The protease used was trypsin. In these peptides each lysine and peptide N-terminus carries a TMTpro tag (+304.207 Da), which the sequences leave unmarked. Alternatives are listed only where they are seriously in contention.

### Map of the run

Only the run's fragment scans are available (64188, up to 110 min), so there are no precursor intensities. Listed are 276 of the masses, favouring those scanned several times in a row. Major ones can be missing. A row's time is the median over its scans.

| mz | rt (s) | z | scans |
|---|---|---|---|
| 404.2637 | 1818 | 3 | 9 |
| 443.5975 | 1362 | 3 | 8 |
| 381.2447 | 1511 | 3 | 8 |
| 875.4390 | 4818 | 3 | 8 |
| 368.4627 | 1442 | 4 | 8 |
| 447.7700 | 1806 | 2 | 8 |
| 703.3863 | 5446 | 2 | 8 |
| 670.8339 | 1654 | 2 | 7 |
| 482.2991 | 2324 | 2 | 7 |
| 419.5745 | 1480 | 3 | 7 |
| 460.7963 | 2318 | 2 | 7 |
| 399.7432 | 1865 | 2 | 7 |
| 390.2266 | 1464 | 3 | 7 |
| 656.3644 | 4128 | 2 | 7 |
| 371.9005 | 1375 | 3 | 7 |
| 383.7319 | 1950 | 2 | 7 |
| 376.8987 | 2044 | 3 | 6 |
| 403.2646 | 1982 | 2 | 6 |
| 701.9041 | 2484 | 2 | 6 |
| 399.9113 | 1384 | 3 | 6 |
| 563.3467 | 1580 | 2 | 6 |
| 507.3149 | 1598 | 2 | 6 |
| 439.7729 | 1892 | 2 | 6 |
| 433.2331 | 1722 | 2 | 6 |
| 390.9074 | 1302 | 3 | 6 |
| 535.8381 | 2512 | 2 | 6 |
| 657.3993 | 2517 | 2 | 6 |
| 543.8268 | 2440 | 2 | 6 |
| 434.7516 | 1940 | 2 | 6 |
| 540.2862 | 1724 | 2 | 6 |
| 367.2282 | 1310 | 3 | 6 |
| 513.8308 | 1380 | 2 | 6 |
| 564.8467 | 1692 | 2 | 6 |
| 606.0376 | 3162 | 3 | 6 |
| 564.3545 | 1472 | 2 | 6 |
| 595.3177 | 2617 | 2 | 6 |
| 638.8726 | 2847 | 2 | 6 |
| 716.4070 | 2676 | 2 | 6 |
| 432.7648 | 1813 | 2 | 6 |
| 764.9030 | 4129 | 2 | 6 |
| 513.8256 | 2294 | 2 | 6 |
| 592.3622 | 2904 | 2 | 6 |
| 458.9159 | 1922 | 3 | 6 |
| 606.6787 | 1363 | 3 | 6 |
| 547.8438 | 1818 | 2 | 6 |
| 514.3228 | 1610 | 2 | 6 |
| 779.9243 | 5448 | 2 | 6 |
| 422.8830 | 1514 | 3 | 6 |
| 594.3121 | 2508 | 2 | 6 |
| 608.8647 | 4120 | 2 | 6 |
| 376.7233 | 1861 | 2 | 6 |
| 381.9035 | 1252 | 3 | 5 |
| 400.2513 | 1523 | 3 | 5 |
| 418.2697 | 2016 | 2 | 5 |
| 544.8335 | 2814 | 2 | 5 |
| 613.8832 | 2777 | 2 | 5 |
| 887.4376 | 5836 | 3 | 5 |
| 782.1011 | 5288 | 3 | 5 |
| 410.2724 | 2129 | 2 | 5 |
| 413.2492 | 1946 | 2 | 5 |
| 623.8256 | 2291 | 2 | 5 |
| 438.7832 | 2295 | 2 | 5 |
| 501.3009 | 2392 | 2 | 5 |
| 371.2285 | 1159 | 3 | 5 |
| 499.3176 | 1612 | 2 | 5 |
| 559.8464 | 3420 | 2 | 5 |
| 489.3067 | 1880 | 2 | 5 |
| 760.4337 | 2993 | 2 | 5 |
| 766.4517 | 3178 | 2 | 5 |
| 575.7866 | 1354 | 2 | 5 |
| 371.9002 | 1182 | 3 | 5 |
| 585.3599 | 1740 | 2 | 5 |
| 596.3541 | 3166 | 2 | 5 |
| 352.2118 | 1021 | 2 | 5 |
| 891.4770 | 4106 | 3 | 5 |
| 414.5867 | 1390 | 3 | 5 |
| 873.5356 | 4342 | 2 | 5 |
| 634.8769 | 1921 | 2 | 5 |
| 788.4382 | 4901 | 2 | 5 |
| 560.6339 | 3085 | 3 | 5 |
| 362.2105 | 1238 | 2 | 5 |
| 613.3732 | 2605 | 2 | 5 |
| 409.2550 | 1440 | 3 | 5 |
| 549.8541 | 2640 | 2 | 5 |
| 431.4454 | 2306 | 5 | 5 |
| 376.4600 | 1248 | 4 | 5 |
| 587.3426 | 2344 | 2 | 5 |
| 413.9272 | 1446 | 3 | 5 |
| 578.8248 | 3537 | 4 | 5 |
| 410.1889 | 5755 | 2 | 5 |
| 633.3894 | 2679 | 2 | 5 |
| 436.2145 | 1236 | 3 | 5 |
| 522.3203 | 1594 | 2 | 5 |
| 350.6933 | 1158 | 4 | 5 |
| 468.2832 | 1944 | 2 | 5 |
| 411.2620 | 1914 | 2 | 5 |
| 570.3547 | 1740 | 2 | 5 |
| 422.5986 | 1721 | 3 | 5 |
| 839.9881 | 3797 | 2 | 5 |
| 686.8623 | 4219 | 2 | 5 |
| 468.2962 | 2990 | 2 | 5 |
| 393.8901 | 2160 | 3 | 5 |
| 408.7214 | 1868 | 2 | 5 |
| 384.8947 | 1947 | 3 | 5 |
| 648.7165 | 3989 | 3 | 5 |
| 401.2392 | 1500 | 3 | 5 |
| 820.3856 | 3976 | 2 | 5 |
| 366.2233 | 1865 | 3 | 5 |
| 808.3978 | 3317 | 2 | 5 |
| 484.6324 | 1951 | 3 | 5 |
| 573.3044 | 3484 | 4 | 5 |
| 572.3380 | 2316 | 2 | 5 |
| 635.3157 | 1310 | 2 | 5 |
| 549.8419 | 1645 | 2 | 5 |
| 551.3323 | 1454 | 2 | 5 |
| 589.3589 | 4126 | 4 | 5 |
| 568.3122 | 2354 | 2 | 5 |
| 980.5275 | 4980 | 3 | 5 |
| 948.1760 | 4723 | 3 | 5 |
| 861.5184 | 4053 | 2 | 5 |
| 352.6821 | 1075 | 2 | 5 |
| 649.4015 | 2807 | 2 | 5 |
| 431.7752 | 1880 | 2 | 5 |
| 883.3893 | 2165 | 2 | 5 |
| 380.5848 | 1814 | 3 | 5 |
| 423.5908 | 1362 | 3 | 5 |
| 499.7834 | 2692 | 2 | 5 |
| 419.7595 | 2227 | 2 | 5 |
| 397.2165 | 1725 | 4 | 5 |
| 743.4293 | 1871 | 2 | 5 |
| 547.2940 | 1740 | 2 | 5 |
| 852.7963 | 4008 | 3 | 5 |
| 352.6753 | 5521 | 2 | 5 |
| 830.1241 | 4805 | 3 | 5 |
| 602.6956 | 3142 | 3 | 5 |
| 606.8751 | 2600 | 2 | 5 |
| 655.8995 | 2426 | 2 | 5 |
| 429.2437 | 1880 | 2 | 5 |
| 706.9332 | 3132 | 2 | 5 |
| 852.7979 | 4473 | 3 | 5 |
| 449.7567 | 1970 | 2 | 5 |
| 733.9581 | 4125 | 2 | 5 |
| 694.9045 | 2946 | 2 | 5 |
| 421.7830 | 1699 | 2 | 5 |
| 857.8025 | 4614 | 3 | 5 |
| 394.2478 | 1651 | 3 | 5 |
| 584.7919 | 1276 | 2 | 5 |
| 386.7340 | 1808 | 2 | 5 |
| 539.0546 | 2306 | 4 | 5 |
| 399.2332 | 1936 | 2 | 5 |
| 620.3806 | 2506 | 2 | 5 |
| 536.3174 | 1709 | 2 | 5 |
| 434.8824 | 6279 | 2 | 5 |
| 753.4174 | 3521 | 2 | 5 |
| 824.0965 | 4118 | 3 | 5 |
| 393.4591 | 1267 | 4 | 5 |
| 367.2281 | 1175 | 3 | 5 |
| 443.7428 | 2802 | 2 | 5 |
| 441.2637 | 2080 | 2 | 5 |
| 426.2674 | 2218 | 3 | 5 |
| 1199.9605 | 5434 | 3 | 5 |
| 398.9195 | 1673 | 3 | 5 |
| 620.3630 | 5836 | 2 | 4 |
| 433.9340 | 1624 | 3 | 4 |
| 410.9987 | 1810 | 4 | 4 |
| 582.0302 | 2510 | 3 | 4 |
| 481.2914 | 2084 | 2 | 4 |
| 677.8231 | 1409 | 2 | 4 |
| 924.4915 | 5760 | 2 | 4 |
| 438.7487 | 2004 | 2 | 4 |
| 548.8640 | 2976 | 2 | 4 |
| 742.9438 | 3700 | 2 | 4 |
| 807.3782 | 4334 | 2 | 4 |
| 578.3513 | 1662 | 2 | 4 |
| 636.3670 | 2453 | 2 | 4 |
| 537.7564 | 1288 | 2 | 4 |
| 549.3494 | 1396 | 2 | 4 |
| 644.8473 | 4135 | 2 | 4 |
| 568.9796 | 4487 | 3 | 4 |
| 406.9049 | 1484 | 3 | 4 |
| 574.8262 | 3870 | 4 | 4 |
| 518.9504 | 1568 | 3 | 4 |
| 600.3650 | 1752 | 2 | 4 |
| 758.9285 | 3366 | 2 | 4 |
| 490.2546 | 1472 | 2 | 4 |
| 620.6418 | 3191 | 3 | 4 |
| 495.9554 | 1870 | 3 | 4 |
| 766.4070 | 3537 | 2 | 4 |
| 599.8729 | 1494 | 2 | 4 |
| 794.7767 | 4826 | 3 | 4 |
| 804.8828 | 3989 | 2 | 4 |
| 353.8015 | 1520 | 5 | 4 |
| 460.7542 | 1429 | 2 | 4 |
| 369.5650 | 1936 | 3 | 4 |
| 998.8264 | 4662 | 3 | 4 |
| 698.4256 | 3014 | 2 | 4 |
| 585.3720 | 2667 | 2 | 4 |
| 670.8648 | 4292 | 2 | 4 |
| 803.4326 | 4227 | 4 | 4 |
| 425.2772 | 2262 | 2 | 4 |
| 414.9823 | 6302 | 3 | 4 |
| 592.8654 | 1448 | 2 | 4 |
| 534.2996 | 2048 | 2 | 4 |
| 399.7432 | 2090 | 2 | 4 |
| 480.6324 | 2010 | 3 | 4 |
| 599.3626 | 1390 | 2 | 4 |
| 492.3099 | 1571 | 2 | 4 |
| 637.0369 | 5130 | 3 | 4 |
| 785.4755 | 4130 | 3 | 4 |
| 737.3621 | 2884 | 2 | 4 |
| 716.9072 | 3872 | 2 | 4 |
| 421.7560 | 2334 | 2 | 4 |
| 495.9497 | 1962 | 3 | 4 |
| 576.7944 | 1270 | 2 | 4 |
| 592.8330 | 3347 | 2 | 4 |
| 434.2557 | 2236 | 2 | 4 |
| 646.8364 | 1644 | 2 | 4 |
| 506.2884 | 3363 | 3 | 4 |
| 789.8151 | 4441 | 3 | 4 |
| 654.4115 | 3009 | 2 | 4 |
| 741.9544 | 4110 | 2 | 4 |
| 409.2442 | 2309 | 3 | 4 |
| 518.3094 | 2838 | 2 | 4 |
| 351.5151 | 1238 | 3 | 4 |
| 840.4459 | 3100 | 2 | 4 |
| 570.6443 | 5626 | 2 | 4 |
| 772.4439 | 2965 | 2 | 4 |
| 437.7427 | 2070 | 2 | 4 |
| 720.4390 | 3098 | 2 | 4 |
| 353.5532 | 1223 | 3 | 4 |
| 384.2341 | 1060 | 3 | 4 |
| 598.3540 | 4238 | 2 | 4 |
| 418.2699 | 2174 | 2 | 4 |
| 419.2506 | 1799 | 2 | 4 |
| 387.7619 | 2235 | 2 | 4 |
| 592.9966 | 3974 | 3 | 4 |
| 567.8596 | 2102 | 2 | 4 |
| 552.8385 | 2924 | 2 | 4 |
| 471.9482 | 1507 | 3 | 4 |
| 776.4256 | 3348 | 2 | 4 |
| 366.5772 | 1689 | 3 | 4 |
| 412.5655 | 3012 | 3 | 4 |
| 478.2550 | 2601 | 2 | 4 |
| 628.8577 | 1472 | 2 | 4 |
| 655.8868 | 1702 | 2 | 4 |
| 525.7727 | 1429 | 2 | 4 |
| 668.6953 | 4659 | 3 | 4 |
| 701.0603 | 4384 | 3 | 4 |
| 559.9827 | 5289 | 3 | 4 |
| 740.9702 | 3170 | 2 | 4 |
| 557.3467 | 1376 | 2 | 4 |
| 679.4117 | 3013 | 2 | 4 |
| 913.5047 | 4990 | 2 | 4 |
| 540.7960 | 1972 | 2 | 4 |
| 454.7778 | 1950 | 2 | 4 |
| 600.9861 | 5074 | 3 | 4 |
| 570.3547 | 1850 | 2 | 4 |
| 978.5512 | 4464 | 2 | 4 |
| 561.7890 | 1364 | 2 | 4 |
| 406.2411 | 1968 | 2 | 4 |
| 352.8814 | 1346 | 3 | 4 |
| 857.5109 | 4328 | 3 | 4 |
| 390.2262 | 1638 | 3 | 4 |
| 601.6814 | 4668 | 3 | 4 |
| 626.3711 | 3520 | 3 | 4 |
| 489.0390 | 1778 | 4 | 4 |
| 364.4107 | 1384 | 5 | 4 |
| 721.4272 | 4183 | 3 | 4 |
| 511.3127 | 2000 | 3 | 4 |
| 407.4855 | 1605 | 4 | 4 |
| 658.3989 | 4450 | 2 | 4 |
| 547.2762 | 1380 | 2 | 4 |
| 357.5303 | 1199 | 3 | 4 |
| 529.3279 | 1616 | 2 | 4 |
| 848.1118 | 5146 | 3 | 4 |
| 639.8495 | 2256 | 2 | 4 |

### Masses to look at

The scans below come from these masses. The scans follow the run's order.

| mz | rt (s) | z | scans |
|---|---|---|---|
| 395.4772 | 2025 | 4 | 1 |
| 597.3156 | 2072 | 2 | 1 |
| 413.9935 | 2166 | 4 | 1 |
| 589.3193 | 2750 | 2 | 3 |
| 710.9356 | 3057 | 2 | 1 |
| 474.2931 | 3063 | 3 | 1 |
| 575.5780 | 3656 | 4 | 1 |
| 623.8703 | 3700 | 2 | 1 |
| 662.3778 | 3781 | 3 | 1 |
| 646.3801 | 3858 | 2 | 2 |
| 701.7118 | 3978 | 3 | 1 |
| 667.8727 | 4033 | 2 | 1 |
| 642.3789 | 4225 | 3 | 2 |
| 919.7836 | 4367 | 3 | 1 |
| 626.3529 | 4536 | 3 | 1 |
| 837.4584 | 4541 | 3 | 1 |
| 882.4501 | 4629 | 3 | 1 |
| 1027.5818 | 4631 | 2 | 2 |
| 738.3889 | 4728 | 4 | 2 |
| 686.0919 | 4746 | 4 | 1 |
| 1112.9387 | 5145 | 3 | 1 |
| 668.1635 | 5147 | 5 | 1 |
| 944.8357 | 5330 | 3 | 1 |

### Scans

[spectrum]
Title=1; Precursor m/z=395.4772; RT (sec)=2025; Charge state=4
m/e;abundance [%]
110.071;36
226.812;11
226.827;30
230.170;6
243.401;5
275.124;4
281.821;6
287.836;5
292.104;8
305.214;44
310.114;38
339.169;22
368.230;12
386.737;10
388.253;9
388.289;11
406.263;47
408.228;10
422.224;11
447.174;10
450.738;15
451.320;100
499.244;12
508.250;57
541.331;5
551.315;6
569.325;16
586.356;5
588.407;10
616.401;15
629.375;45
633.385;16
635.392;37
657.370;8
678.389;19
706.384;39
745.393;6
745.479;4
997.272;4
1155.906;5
Peak annotations:
451.320: y1
406.263: b1
569.325: b2
706.384: b3
422.224: b4²⁺
281.821: b4³⁺
450.738: b5²⁺
508.250: b6²⁺
339.169: b6³⁺
551.315: b2-H2O
499.244: b6-H2O²⁺
541.331: a2
678.389: a3
275.124: int. HH
310.114: int. HGD
447.174: int. HHGD
110.071: imm H
305.214: tag ion
Top hit: TYHHGDLK (probable, 95%)

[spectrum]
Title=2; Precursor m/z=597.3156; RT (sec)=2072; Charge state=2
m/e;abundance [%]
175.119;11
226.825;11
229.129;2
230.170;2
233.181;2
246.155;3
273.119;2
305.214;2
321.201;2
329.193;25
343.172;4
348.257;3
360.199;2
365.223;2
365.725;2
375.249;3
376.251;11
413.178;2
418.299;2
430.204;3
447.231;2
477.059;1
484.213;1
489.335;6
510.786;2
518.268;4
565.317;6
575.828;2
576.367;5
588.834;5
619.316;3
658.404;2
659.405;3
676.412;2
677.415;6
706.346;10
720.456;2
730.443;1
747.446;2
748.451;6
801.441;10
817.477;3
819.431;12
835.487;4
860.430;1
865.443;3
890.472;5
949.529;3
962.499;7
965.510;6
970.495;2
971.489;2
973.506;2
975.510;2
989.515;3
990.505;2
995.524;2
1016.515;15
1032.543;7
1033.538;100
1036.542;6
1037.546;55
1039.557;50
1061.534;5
Peak annotations:
175.119: y1
329.193: y3
418.299: b1
489.335: b2
865.443: b6
962.499: b7
801.441: b6-CH4SO
565.317: p-CH4SO²⁺
305.214: tag ion
Top hit: IAGGM[Oxidation]DPGR (probable, 90%)
Probable second peptide in the scan: ALSTASNAR, 2+, precursor 597.84. Ions: y2 246.155, y3 360.199, y4 447.231, y5 518.268, b3 576.367, y6 619.316, b4 677.415, y7 706.346, b5 748.451, y8 819.431, b6 835.487, b7 949.529

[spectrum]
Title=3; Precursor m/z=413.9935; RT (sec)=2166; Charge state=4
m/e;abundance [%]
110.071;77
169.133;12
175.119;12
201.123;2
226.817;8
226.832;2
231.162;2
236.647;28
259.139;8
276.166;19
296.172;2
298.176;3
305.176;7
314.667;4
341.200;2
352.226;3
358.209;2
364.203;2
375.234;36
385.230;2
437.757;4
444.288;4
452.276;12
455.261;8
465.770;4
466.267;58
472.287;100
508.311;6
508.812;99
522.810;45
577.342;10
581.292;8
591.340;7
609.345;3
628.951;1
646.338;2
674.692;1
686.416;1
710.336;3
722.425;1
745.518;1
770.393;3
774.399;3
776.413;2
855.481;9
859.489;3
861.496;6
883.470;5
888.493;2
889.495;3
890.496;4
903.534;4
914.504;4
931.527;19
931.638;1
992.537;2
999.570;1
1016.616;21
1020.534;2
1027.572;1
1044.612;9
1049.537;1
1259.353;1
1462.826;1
Peak annotations:
175.119: y1
276.166: y2
375.234: y3
472.287: y4
236.647: y4²⁺
609.345: y5
305.176: y5²⁺
722.425: y6
231.162: b1²⁺
352.226: b3²⁺
437.757: b5²⁺
931.527: b6
466.267: b6²⁺
1044.612: b7
522.810: b7²⁺
591.340: b8²⁺
259.139: y2-NH3
358.209: y3-NH3
455.261: y4-NH3
296.172: y5-H2O²⁺
686.416: b3-NH3
914.504: b6-NH3
903.534: a6
1016.616: a7
201.123: int. VT
298.176: int. PVT
110.071: imm H
Top hit: RIENGGLHPVTR (confident, 99%)

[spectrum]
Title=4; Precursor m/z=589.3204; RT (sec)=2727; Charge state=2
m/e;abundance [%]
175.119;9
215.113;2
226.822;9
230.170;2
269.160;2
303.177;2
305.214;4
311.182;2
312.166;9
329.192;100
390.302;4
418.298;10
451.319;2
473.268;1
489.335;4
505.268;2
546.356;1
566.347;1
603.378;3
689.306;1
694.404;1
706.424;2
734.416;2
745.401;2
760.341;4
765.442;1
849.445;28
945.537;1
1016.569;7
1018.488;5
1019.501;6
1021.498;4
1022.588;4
Against scan 2, the neutral mass is about 15.99 Da lighter. Recurring here: scan 2's b1, b2, y1 and y3. Shifted by that mass: that scan's b6 to 849.445.
Peak annotations:
175.119: y1
329.192: y3
689.306: y7
760.341: y8
418.298: b1
489.335: b2
546.356: b3
603.378: b4
734.416: b5
849.445: b6
215.113: y2-NH3
311.182: y3-H2O
312.166: y3-NH3
390.302: a1
706.424: a5
305.214: tag ion
Top hit: IAGGMDPGR (confident, 99%)

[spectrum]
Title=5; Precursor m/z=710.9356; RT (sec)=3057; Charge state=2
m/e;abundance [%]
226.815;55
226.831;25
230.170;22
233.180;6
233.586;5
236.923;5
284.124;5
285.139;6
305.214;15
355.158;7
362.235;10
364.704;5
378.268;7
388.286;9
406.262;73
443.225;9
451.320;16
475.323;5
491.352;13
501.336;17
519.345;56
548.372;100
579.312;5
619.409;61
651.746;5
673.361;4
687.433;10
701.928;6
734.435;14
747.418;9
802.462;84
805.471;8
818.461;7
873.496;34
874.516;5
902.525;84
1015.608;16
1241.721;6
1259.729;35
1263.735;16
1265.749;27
Peak annotations:
451.320: y1
548.372: y2
619.409: y3
734.435: y4
805.471: y5
902.525: y6
1015.608: y7
406.262: b1
519.345: b2
687.433: b4
802.462: b5
873.496: b6
501.336: b2-H2O
378.268: a1
491.352: a2
701.928: p-H2O²⁺
284.124: int. PAD
355.158: int. PADA
305.214: tag ion
Top hit: TLPADAPK (confident, 99%)

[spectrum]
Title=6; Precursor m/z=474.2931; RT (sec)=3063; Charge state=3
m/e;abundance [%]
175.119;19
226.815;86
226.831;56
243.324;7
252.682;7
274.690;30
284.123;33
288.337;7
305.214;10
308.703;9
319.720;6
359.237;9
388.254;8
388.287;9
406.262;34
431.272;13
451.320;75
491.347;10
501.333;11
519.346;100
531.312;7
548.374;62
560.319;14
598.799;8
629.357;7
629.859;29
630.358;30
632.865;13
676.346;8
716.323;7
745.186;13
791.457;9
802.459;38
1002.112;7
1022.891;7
The same neutral mass as scan 5, at another charge and at about the same time. Shared peaks include scan 5's b1, b2, b5, y1 and y2.
Peak annotations:
451.320: y1
548.374: y2
274.690: y2²⁺
406.262: b1
519.346: b2
802.459: b5
501.333: b2-H2O
491.347: a2
284.123: int. PAD
305.214: tag ion
Top hit: TLPADAPK (confident, 98%)

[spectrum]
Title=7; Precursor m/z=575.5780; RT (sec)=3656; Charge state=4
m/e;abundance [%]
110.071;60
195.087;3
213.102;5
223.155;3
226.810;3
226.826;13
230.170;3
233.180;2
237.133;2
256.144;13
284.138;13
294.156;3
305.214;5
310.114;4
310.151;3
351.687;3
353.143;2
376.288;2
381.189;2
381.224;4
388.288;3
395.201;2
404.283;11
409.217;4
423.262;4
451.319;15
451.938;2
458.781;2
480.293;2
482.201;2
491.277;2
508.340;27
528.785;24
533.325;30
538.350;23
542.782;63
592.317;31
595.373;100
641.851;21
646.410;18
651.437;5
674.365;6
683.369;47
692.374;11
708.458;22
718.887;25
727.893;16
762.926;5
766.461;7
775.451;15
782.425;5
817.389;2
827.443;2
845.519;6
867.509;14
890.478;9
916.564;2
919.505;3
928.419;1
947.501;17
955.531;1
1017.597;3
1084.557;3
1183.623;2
Peak annotations:
451.319: y1
508.340: y2
595.373: y3
708.458: y4
845.519: y5
423.262: y5²⁺
458.781: y6²⁺
1017.597: y7
762.926: y12²⁺
827.443: y13²⁺
404.283: b1
533.325: b2
646.410: b3
775.451: b4
890.478: b5
947.501: b6
1084.557: b7
542.782: b7²⁺
1183.623: b8
592.317: b8²⁺
641.851: b9²⁺
692.374: b10²⁺
727.893: b11²⁺
683.369: b10-H2O²⁺
718.887: b11-H2O²⁺
376.288: a1
919.505: a6
195.087: int. GH
237.133: int. HV
294.156: int. GHV
310.114: int. N[Deamidated]GH
310.151: int. TAH
395.201: int. HISG
409.217: int. VTAH
110.071: imm H
305.214: tag ion
Top hit: VELEN[Deamidated]GHVVTAHISGK (confident, 99%)

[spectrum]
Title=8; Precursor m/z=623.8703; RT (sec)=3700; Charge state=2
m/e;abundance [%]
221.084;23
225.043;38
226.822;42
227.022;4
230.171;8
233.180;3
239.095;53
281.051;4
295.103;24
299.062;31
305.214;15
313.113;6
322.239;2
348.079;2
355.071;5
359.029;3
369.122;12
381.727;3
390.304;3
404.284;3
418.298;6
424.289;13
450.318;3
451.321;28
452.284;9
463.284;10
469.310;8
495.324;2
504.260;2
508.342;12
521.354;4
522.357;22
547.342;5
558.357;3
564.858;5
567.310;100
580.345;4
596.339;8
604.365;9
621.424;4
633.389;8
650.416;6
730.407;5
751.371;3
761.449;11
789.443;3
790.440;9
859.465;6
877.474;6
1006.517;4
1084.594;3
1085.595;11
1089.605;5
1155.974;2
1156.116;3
Peak annotations: no assignments
Top hit: none found

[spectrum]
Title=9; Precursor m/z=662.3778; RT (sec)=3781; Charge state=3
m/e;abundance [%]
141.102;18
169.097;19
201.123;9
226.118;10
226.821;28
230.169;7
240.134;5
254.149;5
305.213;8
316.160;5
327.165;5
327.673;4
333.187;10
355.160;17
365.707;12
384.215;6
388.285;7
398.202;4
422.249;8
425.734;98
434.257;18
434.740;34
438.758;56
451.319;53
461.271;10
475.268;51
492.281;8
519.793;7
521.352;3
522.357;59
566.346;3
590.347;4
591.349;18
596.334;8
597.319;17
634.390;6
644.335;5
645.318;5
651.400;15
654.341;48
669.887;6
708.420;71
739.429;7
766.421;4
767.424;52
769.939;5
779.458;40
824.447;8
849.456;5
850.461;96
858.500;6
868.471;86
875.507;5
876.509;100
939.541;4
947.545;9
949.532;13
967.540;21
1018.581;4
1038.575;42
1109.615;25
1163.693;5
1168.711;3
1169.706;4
Peak annotations:
451.319: y1
522.357: y2
651.400: y3
708.420: y4
779.458: y5
876.509: y6
438.758: y6²⁺
947.545: y7
1018.581: y8
434.257: b1
597.319: b2
654.341: b3
767.424: b4
868.471: b5
967.540: b6
1038.575: b7
1109.615: b8
858.500: y6-H2O
850.461: b5-H2O
949.532: b6-H2O
739.429: a4
939.541: a6
141.102: int. AP-CO
169.097: int. AP
201.123: int. TV
226.118: int. PAG
240.134: int. AAP
355.160: int. PAGE
305.213: tag ion
Top hit: EYGLTVAAPAGEAK (confident, 99%)

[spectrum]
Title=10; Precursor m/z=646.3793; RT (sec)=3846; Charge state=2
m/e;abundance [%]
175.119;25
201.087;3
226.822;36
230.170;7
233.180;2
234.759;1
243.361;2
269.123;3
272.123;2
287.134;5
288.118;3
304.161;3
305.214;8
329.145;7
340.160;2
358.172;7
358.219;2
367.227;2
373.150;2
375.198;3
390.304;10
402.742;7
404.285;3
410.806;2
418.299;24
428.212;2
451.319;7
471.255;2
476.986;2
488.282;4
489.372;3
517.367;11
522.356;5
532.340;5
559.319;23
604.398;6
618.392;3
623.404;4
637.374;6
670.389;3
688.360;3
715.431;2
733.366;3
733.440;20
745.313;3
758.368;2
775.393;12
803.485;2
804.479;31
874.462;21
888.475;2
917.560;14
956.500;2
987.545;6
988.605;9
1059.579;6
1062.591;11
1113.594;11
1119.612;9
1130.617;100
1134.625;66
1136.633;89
Peak annotations:
175.119: y1
304.161: y2
375.198: y3
488.282: y4
559.319: y5
688.360: y6
775.393: y7
874.462: y8
418.299: b1
517.367: b2
604.398: b3
733.440: b4
804.479: b5
917.560: b6
988.605: b7
287.134: y2-NH3
358.172: y3-NH3
471.255: y4-NH3
758.368: y7-NH3
715.431: b4-H2O
390.304: a1
489.372: a2
637.374: p-H2O²⁺
288.118: int. SEA
305.214: tag ion
Top hit: LVSEALAER (confident, 99%)

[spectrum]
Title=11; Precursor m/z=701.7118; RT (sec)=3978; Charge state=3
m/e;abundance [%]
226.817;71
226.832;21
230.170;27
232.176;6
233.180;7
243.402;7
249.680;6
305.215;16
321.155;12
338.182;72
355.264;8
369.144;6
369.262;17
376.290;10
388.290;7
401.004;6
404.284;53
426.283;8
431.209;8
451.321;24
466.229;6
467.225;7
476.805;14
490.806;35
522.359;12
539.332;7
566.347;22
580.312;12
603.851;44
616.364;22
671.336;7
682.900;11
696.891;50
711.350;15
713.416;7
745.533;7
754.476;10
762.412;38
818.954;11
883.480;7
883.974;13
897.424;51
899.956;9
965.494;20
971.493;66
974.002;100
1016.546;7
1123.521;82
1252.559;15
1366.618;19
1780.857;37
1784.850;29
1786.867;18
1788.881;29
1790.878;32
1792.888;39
Peak annotations:
338.182: y2
467.225: y3
580.312: y4
711.350: y5
897.424: y6
1123.521: y8
1252.559: y9
1366.618: y10
369.262: b1²⁺
426.283: b2²⁺
490.806: b3²⁺
539.332: b4²⁺
603.851: b5²⁺
696.891: b6²⁺
762.412: b7²⁺
818.954: b8²⁺
883.480: b9²⁺
321.155: y2-NH3
431.209: int. WML
305.215: tag ion
883.974: b9²⁺ iso1
Top hit: KNEPEWMLEYR (confident, 99%)

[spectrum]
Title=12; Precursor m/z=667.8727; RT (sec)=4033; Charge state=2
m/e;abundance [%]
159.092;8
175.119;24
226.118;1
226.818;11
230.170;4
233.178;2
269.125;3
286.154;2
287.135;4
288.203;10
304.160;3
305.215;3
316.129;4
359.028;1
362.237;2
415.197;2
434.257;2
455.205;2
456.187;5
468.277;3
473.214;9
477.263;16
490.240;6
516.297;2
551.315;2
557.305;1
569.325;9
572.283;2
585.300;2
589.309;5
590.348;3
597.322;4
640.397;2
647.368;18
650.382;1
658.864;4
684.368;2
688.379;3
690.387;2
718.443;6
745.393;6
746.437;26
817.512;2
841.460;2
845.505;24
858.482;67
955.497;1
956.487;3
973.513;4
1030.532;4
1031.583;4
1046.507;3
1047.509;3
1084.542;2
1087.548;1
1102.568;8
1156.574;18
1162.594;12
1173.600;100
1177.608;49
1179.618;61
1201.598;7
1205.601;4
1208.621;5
Peak annotations:
175.119: y1
304.160: y2
490.240: y3
589.309: y4
688.379: y5
745.393: y6
858.482: y7
973.513: y8
362.237: b1
477.263: b2
590.348: b3
647.368: b4
746.437: b5
845.505: b6
1031.583: b7
286.154: y2-H2O
287.135: y2-NH3
473.214: y3-NH3
572.283: y4-NH3
841.460: y7-NH3
955.497: y8-H2O
956.487: y8-NH3
718.443: a5
817.512: a6
658.864: p-H2O²⁺
316.129: int. WE
415.197: int. VWE
159.092: imm W
305.215: tag ion
Top hit: GDLGVVWER (confident, 99%)

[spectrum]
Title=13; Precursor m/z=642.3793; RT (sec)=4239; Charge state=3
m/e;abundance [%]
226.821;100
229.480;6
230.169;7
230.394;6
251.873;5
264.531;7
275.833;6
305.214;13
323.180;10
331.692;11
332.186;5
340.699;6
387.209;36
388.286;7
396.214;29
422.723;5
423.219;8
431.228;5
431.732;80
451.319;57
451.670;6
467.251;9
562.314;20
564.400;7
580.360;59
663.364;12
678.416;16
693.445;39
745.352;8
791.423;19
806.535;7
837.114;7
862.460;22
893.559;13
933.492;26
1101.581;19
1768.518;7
Peak annotations:
451.319: y1
580.360: y2
693.445: y3
806.535: y4
893.559: y5
562.314: b2
663.364: b3
791.423: b4
862.460: b5
933.492: b6
1101.581: b8-H2O
305.214: tag ion
Top hit: EQTQAAVSLLEK (confident, 99%)

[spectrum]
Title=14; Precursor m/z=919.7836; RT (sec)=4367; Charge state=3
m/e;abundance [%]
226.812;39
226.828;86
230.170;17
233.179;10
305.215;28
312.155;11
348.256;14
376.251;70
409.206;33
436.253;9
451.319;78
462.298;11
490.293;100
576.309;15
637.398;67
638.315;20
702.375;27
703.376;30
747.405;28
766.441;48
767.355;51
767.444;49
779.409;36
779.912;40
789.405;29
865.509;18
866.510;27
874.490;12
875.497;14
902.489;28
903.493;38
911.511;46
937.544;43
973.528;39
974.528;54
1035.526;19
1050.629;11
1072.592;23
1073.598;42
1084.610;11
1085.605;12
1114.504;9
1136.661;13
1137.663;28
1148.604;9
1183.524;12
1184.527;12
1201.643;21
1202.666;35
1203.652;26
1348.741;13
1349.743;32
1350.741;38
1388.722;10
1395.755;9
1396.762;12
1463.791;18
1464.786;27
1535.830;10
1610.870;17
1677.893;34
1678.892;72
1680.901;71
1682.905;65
Peak annotations:
576.309: y6
1035.526: y11
1148.604: y12
436.253: b1
638.315: b3
767.355: b4
1114.504: b7
1084.610: y12-CH4SO
1395.755: y15-CH4SO
1183.524: b8-H2O
305.215: tag ion
1085.605: y12-CH4SO iso1
1184.527: b8-H2O iso1
1396.762: y15-CH4SO iso1
Top hit: MSDEPSYSPPVDIGGVM[Oxidation]VGGTVSR (probable, 90%)
Probable second peptide in the scan: ANPDSLAVEWK, 2+, precursor 919.52. Ions: y1 451.319, b2 490.293, y2 637.398, b4 702.375, y3 766.441, b5 789.405, y4 865.509, b6 902.489, b7 973.528, b8 1072.592, y7 1136.661, b9 1201.643, y9 1348.741

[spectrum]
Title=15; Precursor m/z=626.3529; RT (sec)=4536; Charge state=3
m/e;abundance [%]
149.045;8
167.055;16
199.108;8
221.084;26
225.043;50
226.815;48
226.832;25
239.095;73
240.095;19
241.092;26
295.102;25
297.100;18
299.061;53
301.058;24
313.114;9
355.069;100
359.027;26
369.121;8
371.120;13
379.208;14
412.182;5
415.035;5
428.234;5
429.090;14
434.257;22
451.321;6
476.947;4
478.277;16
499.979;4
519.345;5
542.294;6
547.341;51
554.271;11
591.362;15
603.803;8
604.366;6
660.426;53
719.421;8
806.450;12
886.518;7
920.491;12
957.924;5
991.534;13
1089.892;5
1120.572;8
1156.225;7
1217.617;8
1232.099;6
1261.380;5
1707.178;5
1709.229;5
Peak annotations:
379.208: y3
478.277: y4
591.362: y5
719.421: y6
806.450: y7
920.491: y8
991.534: y9
1120.572: y10
1217.617: y11
434.257: b1
547.341: b2
660.426: b3
886.518: b5
519.345: a2
412.182: int. PEAN
Top hit: Q[Deamidated]ILPEANSQIVGFR (confident, 99%)

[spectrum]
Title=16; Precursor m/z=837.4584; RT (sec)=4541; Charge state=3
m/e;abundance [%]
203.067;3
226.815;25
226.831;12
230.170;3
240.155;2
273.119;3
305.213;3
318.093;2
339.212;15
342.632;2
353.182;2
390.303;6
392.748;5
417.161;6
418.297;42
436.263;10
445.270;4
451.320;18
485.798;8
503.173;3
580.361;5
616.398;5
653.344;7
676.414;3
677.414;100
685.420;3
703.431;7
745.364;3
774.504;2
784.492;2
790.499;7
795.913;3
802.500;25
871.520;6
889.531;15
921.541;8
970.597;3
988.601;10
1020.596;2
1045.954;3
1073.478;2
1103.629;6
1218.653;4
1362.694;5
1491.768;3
Peak annotations:
451.320: y1
580.361: y2
677.414: y3
339.212: y3²⁺
790.499: y4
921.541: y5
418.297: b1
616.398: b3
703.431: b4
802.500: b5
889.531: b6
988.601: b7
1103.629: b8
1218.653: b9
1362.694: b11
685.420: b4-H2O
784.492: b5-H2O
871.520: b6-H2O
970.597: b7-H2O
390.303: a1
774.504: a5
203.067: int. DS
273.119: int. SGQ
318.093: int. DDS
417.161: int. SVDD
305.213: tag ion
Top hit: IPTSVSVDDSGQVMIPEK (confident, 99%)

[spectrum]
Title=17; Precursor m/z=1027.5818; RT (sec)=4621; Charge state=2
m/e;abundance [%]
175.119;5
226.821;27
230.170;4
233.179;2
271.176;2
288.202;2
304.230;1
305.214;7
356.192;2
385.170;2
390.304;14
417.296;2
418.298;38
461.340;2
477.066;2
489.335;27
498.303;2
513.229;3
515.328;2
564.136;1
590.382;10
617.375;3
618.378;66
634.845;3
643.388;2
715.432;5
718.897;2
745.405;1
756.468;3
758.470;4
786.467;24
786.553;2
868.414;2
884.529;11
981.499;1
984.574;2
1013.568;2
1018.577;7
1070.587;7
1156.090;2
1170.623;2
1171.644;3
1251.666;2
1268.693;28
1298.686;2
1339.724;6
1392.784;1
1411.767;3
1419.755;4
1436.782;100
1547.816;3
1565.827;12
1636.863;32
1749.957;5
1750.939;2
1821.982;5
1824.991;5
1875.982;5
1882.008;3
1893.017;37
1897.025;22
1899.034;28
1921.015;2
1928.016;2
Peak annotations:
175.119: y1
288.202: y2
515.328: y4
643.388: y5
756.468: y6
884.529: y7
1013.568: y8
1070.587: y9
1171.644: y10
1268.693: y11
634.845: y11²⁺
1339.724: y12
1436.782: y13
718.897: y13²⁺
1565.827: y14
1636.863: y15
418.298: b1
489.335: b2
618.378: b3
715.432: b4
786.467: b5
984.574: b7
1170.623: b9
1298.686: b10
1411.767: b11
271.176: y2-NH3
498.303: y4-NH3
1251.666: y11-NH3
1419.755: y13-NH3
1547.816: y14-H2O
390.304: a1
461.340: a2
590.382: a3
758.470: a5
1018.577: p-H2O²⁺
356.192: int. LQN
385.170: int. PTGE
513.229: int. PTGEQ
305.214: tag ion
Top hit: LAEPAPTGEQLQNILR (confident, 99%)

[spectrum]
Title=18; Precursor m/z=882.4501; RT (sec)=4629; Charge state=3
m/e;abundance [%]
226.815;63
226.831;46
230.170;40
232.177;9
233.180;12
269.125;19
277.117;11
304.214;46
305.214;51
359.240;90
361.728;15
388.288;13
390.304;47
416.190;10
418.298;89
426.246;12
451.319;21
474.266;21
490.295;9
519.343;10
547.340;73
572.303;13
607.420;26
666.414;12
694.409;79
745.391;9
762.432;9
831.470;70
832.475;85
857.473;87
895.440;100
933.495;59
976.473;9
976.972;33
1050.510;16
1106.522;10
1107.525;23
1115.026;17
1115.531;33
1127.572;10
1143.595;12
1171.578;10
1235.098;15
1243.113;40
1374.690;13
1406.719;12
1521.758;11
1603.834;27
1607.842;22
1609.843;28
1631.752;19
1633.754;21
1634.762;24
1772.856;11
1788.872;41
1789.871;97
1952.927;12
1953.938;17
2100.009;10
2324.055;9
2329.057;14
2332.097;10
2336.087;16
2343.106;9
Peak annotations:
451.319: y1
607.420: y2
304.214: y2²⁺
361.728: y3²⁺
426.246: y4²⁺
1143.595: y6
572.303: y6²⁺
1788.872: y12
976.473: y13²⁺
418.298: b1
547.340: b2
694.409: b3
857.473: b4
390.304: a1
519.343: a2
666.414: a3
269.125: int. PGN
416.190: int. PGNF
305.214: tag ion
Top hit: IEFYPGNFTEYEEDRK (confident, 99%)

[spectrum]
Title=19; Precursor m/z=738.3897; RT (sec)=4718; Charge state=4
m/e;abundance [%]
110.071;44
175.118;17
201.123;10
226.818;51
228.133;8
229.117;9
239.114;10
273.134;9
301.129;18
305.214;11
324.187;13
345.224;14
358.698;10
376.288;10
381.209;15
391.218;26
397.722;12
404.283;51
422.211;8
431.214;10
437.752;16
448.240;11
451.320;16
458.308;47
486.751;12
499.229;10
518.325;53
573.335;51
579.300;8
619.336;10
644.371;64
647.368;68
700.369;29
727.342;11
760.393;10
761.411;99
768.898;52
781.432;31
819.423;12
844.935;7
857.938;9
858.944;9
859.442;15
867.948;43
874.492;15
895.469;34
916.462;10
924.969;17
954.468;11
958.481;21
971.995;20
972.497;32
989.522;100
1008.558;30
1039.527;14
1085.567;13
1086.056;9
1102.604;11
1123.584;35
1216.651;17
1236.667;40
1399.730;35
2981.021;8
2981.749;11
Peak annotations:
175.118: y1
345.224: y3
458.308: y4
573.335: y5
644.371: y6
781.432: y7
391.218: y7²⁺
895.469: y8
448.240: y8²⁺
1008.558: y9
1123.584: y10
1236.667: y11
1399.730: y12
700.369: y12²⁺
768.898: y13²⁺
819.423: y14²⁺
867.948: y15²⁺
924.969: y16²⁺
404.283: b1
518.325: b2
647.368: b3
761.411: b4
874.492: b5
989.522: b6
1102.604: b7
1216.651: b8
857.938: b12²⁺
971.995: b14²⁺
1085.567: b16²⁺
760.393: y13-NH3²⁺
858.944: y15-H2O²⁺
859.442: y15-NH3²⁺
916.462: y16-NH3²⁺
972.497: b6-NH3
376.288: a1
201.123: int. LD-CO
228.133: int. NL
229.117: int. LD
239.114: int. TH
273.134: int. HY-CO
301.129: int. HY
499.229: int. PTHY
727.342: int. PTHYLD
110.071: imm H
305.214: tag ion
Top hit: VNENLDINPTHYLDINHADIVAR (confident, 99%)

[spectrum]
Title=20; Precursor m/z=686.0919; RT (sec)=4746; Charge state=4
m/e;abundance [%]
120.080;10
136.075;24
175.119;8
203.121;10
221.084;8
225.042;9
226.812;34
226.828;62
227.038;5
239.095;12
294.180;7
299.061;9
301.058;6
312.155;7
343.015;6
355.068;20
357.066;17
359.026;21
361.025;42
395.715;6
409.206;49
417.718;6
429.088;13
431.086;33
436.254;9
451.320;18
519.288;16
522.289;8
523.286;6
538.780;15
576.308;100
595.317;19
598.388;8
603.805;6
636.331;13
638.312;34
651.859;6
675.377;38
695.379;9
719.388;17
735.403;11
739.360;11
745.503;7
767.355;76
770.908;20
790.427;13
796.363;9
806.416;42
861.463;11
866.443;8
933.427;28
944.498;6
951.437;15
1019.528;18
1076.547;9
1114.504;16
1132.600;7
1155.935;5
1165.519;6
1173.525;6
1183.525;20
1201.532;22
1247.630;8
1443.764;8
Relative to scan 14, the neutral mass is about 15.99 Da lighter. Shared peaks include scan 14's b1, b3, b4, b7 and y6. Moved by the same mass: scan 14's y11 to 1019.528.
Peak annotations:
175.119: y1
519.288: y5
576.308: y6
675.377: y7
806.416: y8
1019.528: y11
1247.630: y13
1443.764: y15
770.908: y16²⁺
436.254: b1
523.286: b2
638.312: b3
767.355: b4
951.437: b6
1114.504: b7
1201.532: b8
944.498: y10-H2O
933.427: b6-H2O
1183.525: b8-H2O
739.360: a4
294.180: int. PPV
312.155: int. PVD
409.206: int. PPVD
522.289: int. PPVDI
136.075: imm Y
Top hit: MSDEPSYSPPVDIGGVMVGGTVSR (confident, 99%)

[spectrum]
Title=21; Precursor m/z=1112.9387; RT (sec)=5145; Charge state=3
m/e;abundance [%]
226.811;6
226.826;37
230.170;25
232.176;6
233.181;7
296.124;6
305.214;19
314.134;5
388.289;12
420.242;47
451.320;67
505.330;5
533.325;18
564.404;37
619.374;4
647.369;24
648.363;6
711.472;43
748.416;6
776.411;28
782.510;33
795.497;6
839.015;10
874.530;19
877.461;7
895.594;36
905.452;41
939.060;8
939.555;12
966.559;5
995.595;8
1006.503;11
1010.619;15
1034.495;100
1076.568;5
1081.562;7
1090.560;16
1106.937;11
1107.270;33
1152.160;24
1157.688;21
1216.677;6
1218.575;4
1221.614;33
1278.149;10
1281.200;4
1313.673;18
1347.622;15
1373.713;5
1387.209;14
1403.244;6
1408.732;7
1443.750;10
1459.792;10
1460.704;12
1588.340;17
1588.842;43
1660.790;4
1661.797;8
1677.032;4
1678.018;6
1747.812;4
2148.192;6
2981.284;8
Peak annotations:
451.320: y1
564.404: y2
711.472: y3
782.510: y4
895.594: y5
1010.619: y6
1157.688: y7
795.497: y8²⁺
1677.032: y9
839.015: y9²⁺
874.530: y10²⁺
939.060: y11²⁺
995.595: y12²⁺
1152.160: y15²⁺
1216.677: y16²⁺
1281.200: y17²⁺
420.242: b1
533.325: b2
647.369: b3
776.411: b4
905.452: b5
1034.495: b6
1218.575: b8
1347.622: b9
1460.704: b10
1660.790: b12
1747.812: b13
1090.560: b14²⁺
1221.614: b16²⁺
1278.149: b17²⁺
1313.673: b18²⁺
1387.209: b19²⁺
1443.750: b20²⁺
1081.562: b14-H2O²⁺
505.330: a2
619.374: a3
748.416: a4
877.461: a5
1006.503: a6
1106.937: p-H2O³⁺
1107.270: p-NH3³⁺
296.124: int. EPS-H2O
314.134: int. EPS
305.214: tag ion
939.555: y11²⁺ iso1
1661.797: b12 iso1
Top hit: DLNEEEPSEIEASKFDLAFIK (confident, 99%)

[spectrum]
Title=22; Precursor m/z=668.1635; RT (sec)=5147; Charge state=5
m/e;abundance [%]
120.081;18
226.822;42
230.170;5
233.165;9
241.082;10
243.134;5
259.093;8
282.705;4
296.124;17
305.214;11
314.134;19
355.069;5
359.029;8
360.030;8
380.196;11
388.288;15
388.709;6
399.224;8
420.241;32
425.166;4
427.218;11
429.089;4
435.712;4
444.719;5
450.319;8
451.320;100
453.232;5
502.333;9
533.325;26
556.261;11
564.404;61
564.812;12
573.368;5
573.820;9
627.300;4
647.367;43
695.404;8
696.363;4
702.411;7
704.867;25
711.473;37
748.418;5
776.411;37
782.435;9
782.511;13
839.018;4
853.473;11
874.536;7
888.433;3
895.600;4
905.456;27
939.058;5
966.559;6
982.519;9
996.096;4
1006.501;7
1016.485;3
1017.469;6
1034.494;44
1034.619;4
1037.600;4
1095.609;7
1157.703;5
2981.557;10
Same neutral mass as scan 21, in a different charge state and at about the same time. The peaks in common include scan 21's y2, y3, y4, y5, y7, y9²⁺, y10²⁺ and y11²⁺.
Peak annotations:
451.320: y1
564.404: y2
282.705: y2²⁺
711.473: y3
782.511: y4
895.600: y5
1157.703: y7
839.018: y9²⁺
874.536: y10²⁺
939.058: y11²⁺
420.241: b1
533.325: b2
647.367: b3
776.411: b4
905.456: b5
1034.494: b6
888.433: b5-NH3
1016.485: b6-H2O
1017.469: b6-NH3
748.418: a4
1006.501: a6
241.082: int. EE-H2O
243.134: int. EI
259.093: int. EE
296.124: int. EPS-H2O
314.134: int. EPS
427.218: int. PSEI
556.261: int. PSEIE
627.300: int. PSEIEA
695.404: int. KFD
782.435: int. SKFD
120.081: imm F
305.214: tag ion
Top hit: DLNEEEPSEIEASKFDLAFIK (confident, 99%)

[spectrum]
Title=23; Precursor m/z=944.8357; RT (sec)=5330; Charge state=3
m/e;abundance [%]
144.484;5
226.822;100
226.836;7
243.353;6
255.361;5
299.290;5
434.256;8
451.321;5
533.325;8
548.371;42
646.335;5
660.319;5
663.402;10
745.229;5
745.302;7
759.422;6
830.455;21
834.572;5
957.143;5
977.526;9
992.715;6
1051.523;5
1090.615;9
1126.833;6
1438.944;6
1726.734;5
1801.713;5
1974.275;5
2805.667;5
Peak annotations:
451.321: y1
548.371: y2
663.402: y3
434.256: b1
646.335: b3
759.422: b4
830.455: b5
977.526: b6
1090.615: b7
Top hit: EPDLAFLENYGPTGTFIDPK (probable, 90%)

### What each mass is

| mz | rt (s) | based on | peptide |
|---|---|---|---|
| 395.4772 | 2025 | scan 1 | TYHHGDLK |
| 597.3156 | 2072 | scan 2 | IAGGM[Oxidation]DPGR |
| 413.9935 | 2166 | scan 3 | RIENGGLHPVTR |
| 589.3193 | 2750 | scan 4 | IAGGMDPGR |
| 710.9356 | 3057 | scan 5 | TLPADAPK |
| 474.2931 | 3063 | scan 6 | TLPADAPK |
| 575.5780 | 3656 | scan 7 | VELEN[Deamidated]GHVVTAHISGK |
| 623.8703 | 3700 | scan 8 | unknown |
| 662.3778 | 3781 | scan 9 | EYGLTVAAPAGEAK |
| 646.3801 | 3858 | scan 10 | LVSEALAER |
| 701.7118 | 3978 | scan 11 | KNEPEWMLEYR |
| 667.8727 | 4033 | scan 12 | GDLGVVWER |
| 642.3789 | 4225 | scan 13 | EQTQAAVSLLEK |
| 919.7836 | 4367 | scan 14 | MSDEPSYSPPVDIGGVM[Oxidation]VGGTVSR |
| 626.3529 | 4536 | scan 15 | Q[Deamidated]ILPEANSQIVGFR |
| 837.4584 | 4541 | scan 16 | IPTSVSVDDSGQVMIPEK |
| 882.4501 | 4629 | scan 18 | IEFYPGNFTEYEEDRK |
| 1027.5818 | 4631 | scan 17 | LAEPAPTGEQLQNILR |
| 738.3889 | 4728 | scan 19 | VNENLDINPTHYLDINHADIVAR |
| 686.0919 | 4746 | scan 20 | MSDEPSYSPPVDIGGVMVGGTVSR |
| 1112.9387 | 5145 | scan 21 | DLNEEEPSEIEASKFDLAFIK |
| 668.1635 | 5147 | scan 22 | DLNEEEPSEIEASKFDLAFIK |
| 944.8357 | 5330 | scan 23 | EPDLAFLENYGPTGTFIDPK |